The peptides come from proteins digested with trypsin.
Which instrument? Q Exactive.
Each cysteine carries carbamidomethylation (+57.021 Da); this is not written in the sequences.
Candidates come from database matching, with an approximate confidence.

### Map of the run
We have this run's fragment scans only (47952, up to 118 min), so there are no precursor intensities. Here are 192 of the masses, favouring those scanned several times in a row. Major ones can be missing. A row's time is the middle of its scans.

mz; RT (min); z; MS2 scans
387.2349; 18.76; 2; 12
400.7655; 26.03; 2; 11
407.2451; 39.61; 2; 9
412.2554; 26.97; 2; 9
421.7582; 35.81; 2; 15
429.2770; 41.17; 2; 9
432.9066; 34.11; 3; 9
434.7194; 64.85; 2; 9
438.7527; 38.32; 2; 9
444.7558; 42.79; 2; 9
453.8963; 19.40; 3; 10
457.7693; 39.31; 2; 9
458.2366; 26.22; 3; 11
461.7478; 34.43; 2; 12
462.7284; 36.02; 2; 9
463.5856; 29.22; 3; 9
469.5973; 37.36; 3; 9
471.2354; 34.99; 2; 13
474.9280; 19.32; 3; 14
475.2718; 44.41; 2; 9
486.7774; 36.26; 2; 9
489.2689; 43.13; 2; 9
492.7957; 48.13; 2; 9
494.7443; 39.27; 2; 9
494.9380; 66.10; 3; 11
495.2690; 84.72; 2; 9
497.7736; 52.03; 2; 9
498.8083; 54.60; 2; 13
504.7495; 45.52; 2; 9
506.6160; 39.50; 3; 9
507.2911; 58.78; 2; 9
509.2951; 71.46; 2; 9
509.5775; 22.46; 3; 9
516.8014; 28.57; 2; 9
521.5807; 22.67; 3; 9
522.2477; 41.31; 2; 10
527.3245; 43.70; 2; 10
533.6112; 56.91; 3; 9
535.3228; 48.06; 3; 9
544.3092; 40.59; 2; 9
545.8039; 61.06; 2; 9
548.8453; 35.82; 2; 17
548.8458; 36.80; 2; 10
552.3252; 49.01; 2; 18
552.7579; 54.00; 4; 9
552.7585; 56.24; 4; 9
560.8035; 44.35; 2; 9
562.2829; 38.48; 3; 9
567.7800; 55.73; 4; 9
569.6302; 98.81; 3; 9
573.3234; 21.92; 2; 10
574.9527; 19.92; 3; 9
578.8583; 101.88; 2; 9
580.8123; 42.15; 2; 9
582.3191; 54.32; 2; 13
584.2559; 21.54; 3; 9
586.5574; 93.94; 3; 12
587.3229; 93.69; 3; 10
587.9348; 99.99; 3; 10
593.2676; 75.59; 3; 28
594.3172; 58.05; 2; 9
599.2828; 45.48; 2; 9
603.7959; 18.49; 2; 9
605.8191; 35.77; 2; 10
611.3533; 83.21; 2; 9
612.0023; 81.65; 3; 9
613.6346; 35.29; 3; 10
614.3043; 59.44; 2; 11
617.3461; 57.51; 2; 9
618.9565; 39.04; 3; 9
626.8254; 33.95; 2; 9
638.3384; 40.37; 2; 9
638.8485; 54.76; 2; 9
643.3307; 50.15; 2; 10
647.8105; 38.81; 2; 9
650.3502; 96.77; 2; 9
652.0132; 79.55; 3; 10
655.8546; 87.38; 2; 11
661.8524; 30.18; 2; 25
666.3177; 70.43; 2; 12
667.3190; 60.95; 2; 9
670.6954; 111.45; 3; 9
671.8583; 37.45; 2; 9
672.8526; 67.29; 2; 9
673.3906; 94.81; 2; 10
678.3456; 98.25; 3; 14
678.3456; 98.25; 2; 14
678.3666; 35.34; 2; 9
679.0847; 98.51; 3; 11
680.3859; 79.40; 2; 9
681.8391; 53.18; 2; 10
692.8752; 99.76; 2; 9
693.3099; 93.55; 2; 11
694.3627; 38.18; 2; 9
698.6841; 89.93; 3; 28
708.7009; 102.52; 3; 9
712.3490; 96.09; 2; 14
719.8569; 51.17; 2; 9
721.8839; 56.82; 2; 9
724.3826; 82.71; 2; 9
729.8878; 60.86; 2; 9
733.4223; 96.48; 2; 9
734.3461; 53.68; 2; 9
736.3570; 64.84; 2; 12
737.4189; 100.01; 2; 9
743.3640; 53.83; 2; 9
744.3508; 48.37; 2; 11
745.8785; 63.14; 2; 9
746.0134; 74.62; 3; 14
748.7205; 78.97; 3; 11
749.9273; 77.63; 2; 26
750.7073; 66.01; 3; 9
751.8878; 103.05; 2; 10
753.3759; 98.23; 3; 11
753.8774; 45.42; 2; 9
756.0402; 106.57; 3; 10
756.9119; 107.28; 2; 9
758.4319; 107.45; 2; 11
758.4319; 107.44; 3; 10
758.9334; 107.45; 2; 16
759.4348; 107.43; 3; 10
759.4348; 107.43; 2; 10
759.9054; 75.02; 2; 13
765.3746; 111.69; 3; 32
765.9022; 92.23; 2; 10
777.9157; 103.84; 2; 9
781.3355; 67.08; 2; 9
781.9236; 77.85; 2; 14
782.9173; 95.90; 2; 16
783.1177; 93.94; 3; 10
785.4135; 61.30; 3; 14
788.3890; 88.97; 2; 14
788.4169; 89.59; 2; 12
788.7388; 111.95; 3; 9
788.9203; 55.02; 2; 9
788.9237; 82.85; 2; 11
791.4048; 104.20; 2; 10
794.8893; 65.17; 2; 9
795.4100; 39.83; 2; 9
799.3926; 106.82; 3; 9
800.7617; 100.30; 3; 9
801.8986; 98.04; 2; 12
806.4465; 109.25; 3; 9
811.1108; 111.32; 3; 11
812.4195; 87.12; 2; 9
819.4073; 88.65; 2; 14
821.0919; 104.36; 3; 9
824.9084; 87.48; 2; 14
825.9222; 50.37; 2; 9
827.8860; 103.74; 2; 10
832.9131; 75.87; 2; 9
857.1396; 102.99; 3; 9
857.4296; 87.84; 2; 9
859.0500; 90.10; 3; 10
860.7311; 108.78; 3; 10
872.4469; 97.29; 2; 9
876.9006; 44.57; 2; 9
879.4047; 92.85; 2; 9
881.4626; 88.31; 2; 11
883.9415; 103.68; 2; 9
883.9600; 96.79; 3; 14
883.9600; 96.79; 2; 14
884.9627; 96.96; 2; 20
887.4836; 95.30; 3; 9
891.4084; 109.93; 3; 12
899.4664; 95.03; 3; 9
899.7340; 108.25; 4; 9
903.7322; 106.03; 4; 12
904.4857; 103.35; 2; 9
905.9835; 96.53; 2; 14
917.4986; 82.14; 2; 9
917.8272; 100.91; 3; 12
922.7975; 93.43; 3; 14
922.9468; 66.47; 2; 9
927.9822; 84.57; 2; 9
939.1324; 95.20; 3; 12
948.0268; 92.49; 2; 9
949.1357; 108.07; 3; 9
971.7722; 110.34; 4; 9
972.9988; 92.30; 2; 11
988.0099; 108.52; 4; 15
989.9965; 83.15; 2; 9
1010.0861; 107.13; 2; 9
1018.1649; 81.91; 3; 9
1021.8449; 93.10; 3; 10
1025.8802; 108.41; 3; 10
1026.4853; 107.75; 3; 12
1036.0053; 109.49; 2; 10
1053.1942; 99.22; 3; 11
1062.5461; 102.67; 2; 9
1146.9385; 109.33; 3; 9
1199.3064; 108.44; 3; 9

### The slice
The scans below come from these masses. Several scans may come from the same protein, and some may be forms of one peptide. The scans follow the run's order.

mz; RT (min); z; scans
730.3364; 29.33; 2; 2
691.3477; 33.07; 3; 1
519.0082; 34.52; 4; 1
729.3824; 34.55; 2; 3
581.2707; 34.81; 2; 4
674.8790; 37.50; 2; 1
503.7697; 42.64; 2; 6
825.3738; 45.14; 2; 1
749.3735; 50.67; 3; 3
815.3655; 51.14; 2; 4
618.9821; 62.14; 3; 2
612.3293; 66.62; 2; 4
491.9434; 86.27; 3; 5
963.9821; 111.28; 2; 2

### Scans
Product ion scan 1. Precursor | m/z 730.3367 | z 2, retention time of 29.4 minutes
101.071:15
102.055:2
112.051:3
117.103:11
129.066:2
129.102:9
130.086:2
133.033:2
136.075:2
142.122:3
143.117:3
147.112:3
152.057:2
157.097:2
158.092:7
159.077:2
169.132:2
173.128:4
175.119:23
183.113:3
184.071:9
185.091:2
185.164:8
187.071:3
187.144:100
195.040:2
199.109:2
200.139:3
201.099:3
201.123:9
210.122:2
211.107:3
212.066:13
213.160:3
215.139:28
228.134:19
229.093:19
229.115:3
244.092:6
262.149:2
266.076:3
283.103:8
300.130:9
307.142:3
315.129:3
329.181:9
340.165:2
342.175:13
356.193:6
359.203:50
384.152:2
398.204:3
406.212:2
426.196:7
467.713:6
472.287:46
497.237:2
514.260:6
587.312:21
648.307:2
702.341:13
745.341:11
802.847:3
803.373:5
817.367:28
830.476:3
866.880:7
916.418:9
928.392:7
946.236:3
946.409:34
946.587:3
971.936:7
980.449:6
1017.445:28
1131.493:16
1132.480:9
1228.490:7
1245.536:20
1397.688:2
Interpreted peaks: 175.119 y1, 262.149 y2, 359.203 y3, 472.287 y4, 587.312 y5, 702.341 y6, 817.367 y7, 946.409 y8, 1017.445 y9, 1131.493 y10, 1245.536 y11, 215.139 b2, 329.181 b3, 514.260 b5, 158.092 y1-NH3, 342.175 y3-NH3, 928.392 y8-H2O, 426.196 b4-NH3, 497.237 b5-NH3, 187.144 a2, 157.097 int. PS-CO, 185.091 int. PS, 200.139 int. LN-CO, 201.099 int. NN-CO, 228.134 int. LN, 229.093 int. NN, 300.130 int. NNA, 315.129 int. NAE, 102.055 immonium E
Top candidate: TLNNAEDDDLPSR
How sure: 0.99

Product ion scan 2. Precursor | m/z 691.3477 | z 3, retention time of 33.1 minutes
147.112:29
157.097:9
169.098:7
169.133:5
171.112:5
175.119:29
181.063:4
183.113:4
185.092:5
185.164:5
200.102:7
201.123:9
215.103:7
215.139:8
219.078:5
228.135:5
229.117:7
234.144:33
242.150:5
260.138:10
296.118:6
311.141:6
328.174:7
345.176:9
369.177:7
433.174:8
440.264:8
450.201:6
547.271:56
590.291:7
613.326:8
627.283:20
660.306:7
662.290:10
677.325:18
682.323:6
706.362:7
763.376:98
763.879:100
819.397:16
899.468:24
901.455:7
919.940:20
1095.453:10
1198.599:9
Interpreted peaks: 147.112 y1, 234.144 y2, 547.271 y5, 328.174 b3, 899.468 b8, 763.376 b14++, 919.940 b17++, 345.176 y3-H2O, 311.141 b3-NH3, 157.097 int. PS-CO, 185.092 int. PS, 215.103 int. VD, 763.879 b14++ 13C
Top candidate: NGRPIFVDSNRPGDPSESK
How sure: 0.90

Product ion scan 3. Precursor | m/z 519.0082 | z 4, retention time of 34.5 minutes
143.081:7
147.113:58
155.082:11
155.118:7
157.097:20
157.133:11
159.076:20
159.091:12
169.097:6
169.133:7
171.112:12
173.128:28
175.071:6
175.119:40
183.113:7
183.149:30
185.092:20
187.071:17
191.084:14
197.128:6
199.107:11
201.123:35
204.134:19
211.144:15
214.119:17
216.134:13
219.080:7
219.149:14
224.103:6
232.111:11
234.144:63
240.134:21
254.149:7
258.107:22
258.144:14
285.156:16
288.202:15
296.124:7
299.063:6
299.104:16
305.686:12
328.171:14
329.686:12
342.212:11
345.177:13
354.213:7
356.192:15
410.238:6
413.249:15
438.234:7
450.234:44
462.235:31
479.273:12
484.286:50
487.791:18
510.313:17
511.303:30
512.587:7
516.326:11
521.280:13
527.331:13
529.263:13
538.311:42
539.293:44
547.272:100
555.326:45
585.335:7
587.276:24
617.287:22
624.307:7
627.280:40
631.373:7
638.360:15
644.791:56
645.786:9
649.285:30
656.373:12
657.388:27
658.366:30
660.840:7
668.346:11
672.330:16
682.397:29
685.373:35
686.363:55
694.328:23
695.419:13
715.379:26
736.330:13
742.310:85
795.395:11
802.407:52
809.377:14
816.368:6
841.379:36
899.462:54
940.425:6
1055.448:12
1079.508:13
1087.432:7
Interpreted peaks: 147.113 y1, 234.144 y2, 547.272 y5, 816.368 y8, 587.276 y11++, 644.791 y12++, 694.328 y13++, 328.171 b3, 538.311 b5, 685.373 b6, 899.462 b8, 450.234 b8++, 216.134 y2-H2O, 345.177 y3-H2O, 529.263 y5-H2O, 521.280 b5-NH3, 668.346 b6-NH3, 510.313 a5
Top candidate: NGRPIFVDSNRPGDPSESK isolated at M+1
How sure: 0.98

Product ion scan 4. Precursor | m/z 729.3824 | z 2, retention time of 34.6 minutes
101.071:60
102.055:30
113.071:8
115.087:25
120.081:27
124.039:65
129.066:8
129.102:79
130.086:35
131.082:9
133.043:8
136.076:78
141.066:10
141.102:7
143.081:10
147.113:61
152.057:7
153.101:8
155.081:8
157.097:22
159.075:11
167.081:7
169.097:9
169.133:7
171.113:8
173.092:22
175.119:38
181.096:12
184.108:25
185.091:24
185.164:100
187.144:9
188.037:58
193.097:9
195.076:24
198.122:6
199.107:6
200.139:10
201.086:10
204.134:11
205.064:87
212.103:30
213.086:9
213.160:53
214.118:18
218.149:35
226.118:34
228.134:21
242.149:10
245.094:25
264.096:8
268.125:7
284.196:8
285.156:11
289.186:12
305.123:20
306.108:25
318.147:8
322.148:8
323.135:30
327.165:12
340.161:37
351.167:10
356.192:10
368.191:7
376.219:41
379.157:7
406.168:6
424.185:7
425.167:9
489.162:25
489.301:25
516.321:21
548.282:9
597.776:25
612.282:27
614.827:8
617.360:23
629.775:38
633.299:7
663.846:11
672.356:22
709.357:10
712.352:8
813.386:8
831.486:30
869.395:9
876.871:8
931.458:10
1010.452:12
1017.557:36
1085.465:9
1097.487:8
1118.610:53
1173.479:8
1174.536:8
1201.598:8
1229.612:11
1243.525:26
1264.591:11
Interpreted peaks: 147.113 y1, 218.149 y2, 289.186 y3, 376.219 y4, 489.301 y5, 617.360 y6, 831.486 y8, 1017.557 y10, 1118.610 y11, 672.356 y13++, 212.103 b2, 340.161 b3, 129.102 y1-H2O, 130.086 y1-NH3, 200.139 y2-H2O, 614.827 y12-H2O++, 663.846 y13-NH3++, 195.076 b2-NH3, 322.148 b3-H2O, 323.135 b3-NH3, 424.185 b4-NH3, 184.108 a2, 327.165 int. PQT, 101.071 immonium Q, 102.055 immonium E
Top candidate: NPQTGETIQISAAK
How sure: 0.99

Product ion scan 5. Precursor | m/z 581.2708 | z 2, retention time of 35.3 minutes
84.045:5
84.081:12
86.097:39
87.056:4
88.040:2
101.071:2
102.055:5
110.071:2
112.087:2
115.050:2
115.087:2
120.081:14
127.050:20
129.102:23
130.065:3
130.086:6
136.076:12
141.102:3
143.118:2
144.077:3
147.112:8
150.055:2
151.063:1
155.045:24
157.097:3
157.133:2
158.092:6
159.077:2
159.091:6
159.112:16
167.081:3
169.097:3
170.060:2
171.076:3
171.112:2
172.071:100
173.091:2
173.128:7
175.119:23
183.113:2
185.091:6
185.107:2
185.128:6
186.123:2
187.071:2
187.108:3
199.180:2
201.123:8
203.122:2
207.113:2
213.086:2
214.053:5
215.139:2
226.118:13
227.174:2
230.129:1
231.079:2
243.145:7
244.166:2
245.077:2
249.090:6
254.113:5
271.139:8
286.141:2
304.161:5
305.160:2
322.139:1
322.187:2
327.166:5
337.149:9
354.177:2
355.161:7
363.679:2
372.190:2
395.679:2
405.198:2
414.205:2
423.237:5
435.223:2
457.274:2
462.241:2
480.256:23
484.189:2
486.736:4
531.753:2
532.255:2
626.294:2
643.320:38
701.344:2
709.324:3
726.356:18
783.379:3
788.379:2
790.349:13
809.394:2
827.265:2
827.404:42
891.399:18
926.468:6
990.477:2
Interpreted peaks: 175.119 y1, 790.349 y6, 395.679 y6++, 891.399 y7, 990.477 y8, 172.071 b2, 271.139 b3, 372.190 b4, 158.092 y1-NH3, 486.736 y8-H2O++, 155.045 b2-NH3, 254.113 b3-NH3, 354.177 b4-H2O, 355.161 b4-NH3, 144.077 a2, 243.145 a3, 322.139 int. YAS, 87.056 immonium N, 112.087 immonium R-NH3, 136.076 immonium Y
Top candidate: GNVTMYASYR
How sure: 0.90

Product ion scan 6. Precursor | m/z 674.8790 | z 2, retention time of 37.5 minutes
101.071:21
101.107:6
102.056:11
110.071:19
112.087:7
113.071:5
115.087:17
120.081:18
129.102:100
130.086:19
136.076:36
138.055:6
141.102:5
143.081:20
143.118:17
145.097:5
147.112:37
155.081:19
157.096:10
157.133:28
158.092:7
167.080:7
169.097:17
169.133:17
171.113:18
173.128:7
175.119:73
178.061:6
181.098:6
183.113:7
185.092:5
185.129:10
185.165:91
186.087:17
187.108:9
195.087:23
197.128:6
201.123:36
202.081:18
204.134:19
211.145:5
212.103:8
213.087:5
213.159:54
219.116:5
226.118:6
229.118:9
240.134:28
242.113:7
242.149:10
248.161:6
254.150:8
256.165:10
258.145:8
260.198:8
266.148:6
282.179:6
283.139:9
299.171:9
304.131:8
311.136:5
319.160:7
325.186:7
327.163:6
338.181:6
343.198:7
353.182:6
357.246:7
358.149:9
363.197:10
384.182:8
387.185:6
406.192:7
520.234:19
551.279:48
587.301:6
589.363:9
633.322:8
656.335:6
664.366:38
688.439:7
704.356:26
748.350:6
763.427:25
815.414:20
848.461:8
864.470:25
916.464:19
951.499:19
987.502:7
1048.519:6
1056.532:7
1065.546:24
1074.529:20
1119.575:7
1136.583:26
Interpreted peaks: 175.119 y1, 363.197 y3, 551.279 y5, 664.366 y6, 763.427 y7, 864.470 y8, 951.499 y9, 1065.546 y10, 1136.583 y11, 213.159 b2, 158.092 y1-NH3, 1048.519 y10-NH3, 1119.575 y11-NH3, 185.165 a2, 299.171 int. LAN, 112.087 immonium R-NH3
Top candidate: VLANSTVLSTSTR
How sure: 0.90

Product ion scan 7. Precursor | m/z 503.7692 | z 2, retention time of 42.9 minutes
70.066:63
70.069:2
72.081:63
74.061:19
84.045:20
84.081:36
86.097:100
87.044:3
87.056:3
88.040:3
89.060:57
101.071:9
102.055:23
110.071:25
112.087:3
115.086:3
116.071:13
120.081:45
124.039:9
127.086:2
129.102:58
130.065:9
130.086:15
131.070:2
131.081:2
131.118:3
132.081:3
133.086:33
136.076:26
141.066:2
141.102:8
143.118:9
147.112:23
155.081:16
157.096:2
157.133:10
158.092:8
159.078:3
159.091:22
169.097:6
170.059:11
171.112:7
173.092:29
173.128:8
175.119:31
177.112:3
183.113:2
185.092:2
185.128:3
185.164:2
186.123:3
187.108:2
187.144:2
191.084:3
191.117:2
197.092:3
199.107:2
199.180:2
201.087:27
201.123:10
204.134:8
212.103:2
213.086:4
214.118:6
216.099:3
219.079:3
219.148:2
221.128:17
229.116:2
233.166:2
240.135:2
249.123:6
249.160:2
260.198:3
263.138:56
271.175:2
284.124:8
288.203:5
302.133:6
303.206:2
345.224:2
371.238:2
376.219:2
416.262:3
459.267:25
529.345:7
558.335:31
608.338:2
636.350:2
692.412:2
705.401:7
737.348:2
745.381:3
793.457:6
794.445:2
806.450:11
Interpreted peaks: 175.119 y1, 288.203 y2, 459.267 y4, 558.335 y5, 705.401 y6, 806.450 y7, 201.087 b2, 302.133 b3, 158.092 y1-NH3, 271.175 y2-NH3, 284.124 b3-H2O, 173.092 a2, 72.081 immonium V, 74.061 immonium T, 84.045 immonium E-H2O, 86.097 immonium L/I, 87.056 immonium N, 102.055 immonium E, 112.087 immonium R-NH3, 120.081 immonium F
Top candidate: AETFVGNLR
How sure: 0.99

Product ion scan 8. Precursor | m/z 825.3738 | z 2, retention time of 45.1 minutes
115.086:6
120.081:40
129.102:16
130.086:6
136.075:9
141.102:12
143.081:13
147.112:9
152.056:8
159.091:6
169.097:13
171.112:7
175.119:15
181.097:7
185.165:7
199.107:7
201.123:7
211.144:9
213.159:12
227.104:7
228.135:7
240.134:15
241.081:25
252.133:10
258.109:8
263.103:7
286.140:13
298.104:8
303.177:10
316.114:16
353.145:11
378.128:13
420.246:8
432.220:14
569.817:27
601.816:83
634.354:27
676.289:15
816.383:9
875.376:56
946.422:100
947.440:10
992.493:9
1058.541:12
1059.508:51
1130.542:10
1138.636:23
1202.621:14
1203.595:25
Interpreted peaks: 175.119 y1, 303.177 y2, 432.220 y3, 676.289 y5, 875.376 y7, 946.422 y8, 1059.508 y9, 1130.542 y10, 143.081 b2, 115.086 a2, 378.128 int. FDD, 120.081 immonium F
Top candidate: AAFDDAIAAQEDEQR
How sure: 0.99

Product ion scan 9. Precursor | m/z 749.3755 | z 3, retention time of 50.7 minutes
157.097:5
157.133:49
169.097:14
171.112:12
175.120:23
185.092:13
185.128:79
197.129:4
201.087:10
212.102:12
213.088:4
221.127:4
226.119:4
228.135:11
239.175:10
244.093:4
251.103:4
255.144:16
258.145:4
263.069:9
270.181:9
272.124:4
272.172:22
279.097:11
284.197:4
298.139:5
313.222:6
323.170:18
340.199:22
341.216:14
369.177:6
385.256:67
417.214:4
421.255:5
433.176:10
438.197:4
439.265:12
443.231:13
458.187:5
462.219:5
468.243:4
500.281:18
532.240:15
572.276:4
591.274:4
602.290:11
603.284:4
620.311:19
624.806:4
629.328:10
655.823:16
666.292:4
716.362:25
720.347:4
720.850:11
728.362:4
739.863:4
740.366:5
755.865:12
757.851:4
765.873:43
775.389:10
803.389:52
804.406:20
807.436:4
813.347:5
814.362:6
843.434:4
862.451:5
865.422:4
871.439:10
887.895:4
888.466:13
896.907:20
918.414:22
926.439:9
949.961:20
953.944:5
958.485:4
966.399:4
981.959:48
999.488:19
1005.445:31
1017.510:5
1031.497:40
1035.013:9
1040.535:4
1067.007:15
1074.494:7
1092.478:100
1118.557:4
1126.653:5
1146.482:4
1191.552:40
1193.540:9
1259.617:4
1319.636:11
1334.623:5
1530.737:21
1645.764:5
Interpreted peaks: 175.120 y1, 272.172 y2, 385.256 y3, 500.281 y4, 629.328 y5, 803.389 y7, 918.414 y8, 1005.445 y9, 1092.478 y10, 1191.552 y11, 1319.636 y12, 1645.764 y15, 896.907 y16++, 981.959 y18++, 1031.497 y19++, 1067.007 y20++, 185.128 b2, 284.197 b3, 341.216 b4, 716.362 b7, 1530.737 b15, 765.873 b15++, 255.144 y2-NH3, 887.895 y16-H2O++, 949.961 y18-CH4SO++, 999.488 y19-CH4SO++, 1035.013 y20-CH4SO++, 157.133 a2, 313.222 a4, 157.097 int. VG, 171.112 int. AV, 185.092 int. DP-CO, 212.102 int. PN, 213.088 int. DP, 228.135 int. AVG, 263.069 int. M(+15.99)D, 270.181 int. VGL, 340.199 int. PNK, 417.214 int. VGLM(+15.99), 433.176 int. GLM(+15.99)D, 439.265 int. PNKV
Top candidate: IAVGLM(+15.99)DPNKVSSDSSEDLPR
How sure: 0.90

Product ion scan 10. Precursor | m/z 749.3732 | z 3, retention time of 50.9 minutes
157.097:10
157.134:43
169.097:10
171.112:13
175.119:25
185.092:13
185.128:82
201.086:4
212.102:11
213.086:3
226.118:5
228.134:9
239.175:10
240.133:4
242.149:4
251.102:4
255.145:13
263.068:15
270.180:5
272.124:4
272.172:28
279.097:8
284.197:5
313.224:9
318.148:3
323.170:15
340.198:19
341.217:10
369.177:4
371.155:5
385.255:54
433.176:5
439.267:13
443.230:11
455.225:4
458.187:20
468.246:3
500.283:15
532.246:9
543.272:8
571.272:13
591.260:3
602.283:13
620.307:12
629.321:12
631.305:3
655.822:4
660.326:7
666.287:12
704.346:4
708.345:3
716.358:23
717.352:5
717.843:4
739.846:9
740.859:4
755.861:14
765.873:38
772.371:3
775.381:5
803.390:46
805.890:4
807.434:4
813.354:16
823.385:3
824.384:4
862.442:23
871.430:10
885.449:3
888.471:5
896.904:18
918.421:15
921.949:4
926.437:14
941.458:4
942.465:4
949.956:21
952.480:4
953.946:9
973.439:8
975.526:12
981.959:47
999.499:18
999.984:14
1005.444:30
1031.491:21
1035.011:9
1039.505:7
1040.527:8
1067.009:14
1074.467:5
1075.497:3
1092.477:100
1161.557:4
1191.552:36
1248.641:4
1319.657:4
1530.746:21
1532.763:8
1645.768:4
The same precursor as scan 9 and at about the same time. Shared peaks include that scan's y9, y10, y11, y15, y16++, y18++, y19++ and y20++.
Interpreted peaks: 175.119 y1, 272.172 y2, 385.255 y3, 500.283 y4, 629.321 y5, 803.390 y7, 918.421 y8, 1005.444 y9, 1092.477 y10, 1191.552 y11, 660.326 y12++, 717.352 y13++, 1645.768 y15, 823.385 y15++, 896.904 y16++, 981.959 y18++, 1031.491 y19++, 1067.009 y20++, 185.128 b2, 284.197 b3, 341.217 b4, 716.358 b7, 1530.746 b15, 765.873 b15++, 255.145 y2-NH3, 1074.467 y10-H2O, 708.345 y13-H2O++, 949.956 y18-CH4SO++, 973.439 y18-NH3++, 999.499 y19-CH4SO++, 1035.011 y20-CH4SO++, 157.134 a2, 313.224 a4, 157.097 int. VG, 171.112 int. AV, 212.102 int. PN, 213.086 int. DP, 228.134 int. AVG, 263.068 int. M(+15.99)D, 270.180 int. VGL, 318.148 int. GLM(+15.99), 340.198 int. PNK, 433.176 int. GLM(+15.99)D, 439.267 int. PNKV, 455.225 int. DPNK
Top candidate: IAVGLM(+15.99)DPNKVSSDSSEDLPR
How sure: 0.99
Another precursor seems to contribute: SPSGEIIFGGETM(+15.99)R (2+), giving 185.092 b2, 272.124 b3, 458.187 b5, 571.272 b6, 666.287 y6, 813.354 y7, 926.437 y8

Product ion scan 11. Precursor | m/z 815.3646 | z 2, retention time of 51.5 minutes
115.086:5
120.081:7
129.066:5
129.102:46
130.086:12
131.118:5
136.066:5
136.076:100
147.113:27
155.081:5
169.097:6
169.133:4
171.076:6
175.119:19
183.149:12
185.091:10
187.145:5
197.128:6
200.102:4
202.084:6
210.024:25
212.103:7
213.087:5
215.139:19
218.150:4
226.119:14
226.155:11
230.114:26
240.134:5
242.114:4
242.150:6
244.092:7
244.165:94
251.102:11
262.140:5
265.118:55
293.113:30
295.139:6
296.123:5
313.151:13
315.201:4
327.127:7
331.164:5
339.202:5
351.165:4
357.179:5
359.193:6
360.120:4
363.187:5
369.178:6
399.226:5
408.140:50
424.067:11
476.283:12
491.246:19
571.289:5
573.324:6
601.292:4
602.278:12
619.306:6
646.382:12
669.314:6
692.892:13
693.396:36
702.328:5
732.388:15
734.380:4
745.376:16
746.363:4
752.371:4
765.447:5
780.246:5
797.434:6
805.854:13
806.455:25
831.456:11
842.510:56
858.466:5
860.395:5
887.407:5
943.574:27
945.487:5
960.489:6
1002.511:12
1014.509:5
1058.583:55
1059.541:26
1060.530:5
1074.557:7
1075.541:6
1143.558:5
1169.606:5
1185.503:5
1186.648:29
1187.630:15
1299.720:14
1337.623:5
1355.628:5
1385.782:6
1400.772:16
Interpreted peaks: 147.113 y1, 244.165 y2, 359.193 y3, 573.324 y5, 745.376 y7, 858.466 y8, 945.487 y9, 1002.511 y10, 1059.541 y11, 1337.623 y13, 669.314 y13++, 293.113 b2, 408.140 b3, 129.102 y1-H2O, 130.086 y1-NH3, 226.155 y2-H2O, 265.118 a2, 202.084 int. GGS, 136.076 immonium Y
Top candidate: YEDYGGSIGDTIDPK
How sure: 0.99

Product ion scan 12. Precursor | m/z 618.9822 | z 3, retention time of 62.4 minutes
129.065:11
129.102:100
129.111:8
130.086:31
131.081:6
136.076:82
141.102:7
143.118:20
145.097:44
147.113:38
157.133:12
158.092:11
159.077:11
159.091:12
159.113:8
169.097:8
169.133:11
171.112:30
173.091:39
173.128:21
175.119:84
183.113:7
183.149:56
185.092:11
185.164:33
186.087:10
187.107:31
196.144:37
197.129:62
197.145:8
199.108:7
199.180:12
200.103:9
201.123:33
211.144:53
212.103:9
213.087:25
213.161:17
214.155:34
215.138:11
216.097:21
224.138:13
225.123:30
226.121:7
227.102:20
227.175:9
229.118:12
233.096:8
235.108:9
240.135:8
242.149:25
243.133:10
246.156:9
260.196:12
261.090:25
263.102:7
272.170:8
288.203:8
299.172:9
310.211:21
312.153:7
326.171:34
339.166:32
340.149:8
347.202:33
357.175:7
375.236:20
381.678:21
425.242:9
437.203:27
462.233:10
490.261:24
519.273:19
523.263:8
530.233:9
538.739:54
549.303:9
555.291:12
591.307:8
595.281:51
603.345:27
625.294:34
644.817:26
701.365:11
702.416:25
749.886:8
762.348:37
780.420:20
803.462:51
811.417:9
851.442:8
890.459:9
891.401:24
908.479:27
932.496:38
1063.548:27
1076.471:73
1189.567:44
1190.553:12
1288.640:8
Interpreted peaks: 175.119 y1, 246.156 y2, 347.202 y3, 462.233 y4, 625.294 y5, 762.348 y6, 381.678 y6++, 891.401 y7, 1076.471 y9, 538.739 y9++, 1189.567 y10, 595.281 y10++, 1288.640 y11, 644.817 y11++, 701.365 y12++, 749.886 y13++, 242.149 b2, 357.175 b3, 158.092 y1-NH3, 530.233 y9-NH3++, 224.138 b2-H2O, 225.123 b2-NH3, 339.166 b3-H2O, 340.149 b3-NH3, 437.203 b4-NH3, 549.303 b5-H2O, 214.155 a2, 299.172 int. IGQ, 310.211 int. PLV, 326.171 int. LDP, 425.242 int. DPLV, 136.076 immonium Y
Top candidate: QLDPLVIGQEHYDTAR
How sure: 0.99

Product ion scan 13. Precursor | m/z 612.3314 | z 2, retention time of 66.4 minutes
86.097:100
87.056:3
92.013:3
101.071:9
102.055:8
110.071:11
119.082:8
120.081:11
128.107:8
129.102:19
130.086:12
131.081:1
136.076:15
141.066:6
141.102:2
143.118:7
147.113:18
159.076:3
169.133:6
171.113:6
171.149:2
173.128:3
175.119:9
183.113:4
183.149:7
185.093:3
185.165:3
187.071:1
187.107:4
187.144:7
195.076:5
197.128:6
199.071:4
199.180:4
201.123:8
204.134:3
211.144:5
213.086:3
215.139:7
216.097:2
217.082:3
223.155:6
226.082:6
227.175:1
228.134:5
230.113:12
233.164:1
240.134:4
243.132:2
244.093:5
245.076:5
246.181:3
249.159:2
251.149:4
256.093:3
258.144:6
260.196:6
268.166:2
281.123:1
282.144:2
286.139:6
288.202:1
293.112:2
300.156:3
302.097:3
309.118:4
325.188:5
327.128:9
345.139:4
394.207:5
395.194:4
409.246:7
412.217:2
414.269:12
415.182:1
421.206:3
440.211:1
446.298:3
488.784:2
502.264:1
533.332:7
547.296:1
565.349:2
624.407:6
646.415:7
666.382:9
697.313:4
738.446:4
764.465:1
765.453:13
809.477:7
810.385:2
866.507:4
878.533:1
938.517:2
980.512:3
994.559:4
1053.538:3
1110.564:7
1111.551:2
Interpreted peaks: 147.113 y1, 260.196 y2, 446.298 y4, 533.332 y5, 646.415 y6, 809.477 y7, 938.517 y8, 1053.538 y9, 1110.564 y10, 171.113 b2, 286.139 b3, 415.182 b4, 129.102 y1-H2O, 130.086 y1-NH3, 143.118 a2, 258.144 a3, 302.097 int. GDE, 86.097 immonium L/I, 102.055 immonium E, 136.076 immonium Y
Top candidate: LGDEYLSSVIK
How sure: 0.99

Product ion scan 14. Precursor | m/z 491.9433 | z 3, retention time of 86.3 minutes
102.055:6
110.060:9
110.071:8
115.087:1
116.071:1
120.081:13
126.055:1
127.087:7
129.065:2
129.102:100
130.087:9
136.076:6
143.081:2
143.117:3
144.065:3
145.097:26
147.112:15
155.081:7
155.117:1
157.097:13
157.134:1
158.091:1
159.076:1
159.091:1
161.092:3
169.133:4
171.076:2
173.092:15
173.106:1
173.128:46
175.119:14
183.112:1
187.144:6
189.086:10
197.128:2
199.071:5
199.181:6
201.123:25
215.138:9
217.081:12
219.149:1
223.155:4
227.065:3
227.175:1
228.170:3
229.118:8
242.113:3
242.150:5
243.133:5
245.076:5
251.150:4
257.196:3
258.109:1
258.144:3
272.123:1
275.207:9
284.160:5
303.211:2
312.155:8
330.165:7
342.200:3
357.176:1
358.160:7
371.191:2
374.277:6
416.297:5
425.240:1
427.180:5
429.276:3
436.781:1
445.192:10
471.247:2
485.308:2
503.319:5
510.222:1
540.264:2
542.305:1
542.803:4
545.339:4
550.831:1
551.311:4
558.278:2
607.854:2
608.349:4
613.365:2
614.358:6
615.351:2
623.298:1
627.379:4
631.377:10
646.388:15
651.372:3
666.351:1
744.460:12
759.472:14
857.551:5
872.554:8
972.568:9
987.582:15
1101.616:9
Interpreted peaks: 147.112 y1, 275.207 y2, 374.277 y3, 503.319 y4, 631.377 y5, 744.460 y6, 857.551 y7, 429.276 y7++, 972.568 y8, 1101.616 y9, 551.311 y9++, 607.854 y10++, 651.372 y11++, 173.092 b2, 129.102 y1-H2O, 130.087 y1-NH3, 257.196 y2-H2O, 485.308 y4-H2O, 613.365 y5-H2O, 542.305 y9-H2O++, 542.803 y9-NH3++, 155.081 b2-H2O, 242.113 b3-H2O, 145.097 a2, 312.155 int. SLE-H2O, 330.165 int. SLE, 342.200 int. DLL, 357.176 int. QEV, 358.160 int. LED, 371.191 int. LQE, 445.192 int. SLED, 471.247 int. LEDL, 102.055 immonium E
Top candidate: ATSLEDLLQEVKK
How sure: 0.99

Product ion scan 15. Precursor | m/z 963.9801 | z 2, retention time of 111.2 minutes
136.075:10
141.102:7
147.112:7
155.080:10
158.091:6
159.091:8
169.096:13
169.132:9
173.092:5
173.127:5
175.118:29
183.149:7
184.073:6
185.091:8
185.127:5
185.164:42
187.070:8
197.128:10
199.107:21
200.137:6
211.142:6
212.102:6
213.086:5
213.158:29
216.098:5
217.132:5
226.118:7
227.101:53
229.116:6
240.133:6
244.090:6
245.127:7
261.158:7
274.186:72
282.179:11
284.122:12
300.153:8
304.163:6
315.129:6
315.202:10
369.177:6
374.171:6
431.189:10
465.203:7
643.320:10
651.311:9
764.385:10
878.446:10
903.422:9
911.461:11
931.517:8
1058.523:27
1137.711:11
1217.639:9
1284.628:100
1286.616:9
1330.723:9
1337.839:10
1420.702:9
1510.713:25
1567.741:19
Interpreted peaks: 175.118 y1, 274.186 y2, 651.311 y5, 764.385 y6, 911.461 y7, 1058.523 y8, 1284.628 y10, 1510.713 y12, 1567.741 y13, 213.158 b2, 158.091 y1-NH3, 185.164 a2, 155.080 int. GP, 199.107 int. PE-CO, 227.101 int. PE, 261.158 int. LF, 284.122 int. GPE, 374.171 int. PEF, 431.189 int. FGPE
Top candidate: VLFGPEPEFFLFDDVR
How sure: 0.90

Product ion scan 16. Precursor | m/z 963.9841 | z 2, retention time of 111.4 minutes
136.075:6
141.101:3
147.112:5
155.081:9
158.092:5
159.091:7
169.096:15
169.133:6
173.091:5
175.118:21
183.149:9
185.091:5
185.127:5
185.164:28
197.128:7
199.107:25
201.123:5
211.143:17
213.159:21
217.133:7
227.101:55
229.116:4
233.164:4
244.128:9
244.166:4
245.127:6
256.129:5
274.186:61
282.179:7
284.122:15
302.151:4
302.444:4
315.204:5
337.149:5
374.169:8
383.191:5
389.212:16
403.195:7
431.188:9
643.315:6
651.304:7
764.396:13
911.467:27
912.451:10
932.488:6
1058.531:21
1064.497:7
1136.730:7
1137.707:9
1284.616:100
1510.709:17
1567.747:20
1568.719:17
Same precursor as scan 15 and at about the same time. Recurring here: scan 15's y2, y5, y6, y7, y8, y10, y12 and y13.
Interpreted peaks: 175.118 y1, 274.186 y2, 389.212 y3, 651.304 y5, 764.396 y6, 911.467 y7, 1058.531 y8, 1284.616 y10, 1510.709 y12, 1567.747 y13, 213.159 b2, 158.092 y1-NH3, 185.164 a2, 155.081 int. GP, 199.107 int. PE-CO, 227.101 int. PE, 284.122 int. GPE, 302.151 int. FGP, 374.169 int. PEF, 431.188 int. FGPE
Top candidate: VLFGPEPEFFLFDDVR
How sure: 0.99

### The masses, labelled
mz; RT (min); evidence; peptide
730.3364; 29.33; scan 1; TLNNAEDDDLPSR
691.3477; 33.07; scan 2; NGRPIFVDSNRPGDPSESK
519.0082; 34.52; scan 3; NGRPIFVDSNRPGDPSESK isolated at M+1
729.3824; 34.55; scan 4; NPQTGETIQISAAK
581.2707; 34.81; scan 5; GNVTMYASYR
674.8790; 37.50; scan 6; VLANSTVLSTSTR
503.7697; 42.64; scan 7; AETFVGNLR
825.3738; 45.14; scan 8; AAFDDAIAAQEDEQR
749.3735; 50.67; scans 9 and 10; IAVGLM(+15.99)DPNKVSSDSSEDLPR
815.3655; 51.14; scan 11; YEDYGGSIGDTIDPK
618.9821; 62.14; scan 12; QLDPLVIGQEHYDTAR
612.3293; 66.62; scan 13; LGDEYLSSVIK
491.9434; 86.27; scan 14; ATSLEDLLQEVKK
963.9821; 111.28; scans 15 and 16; VLFGPEPEFFLFDDVR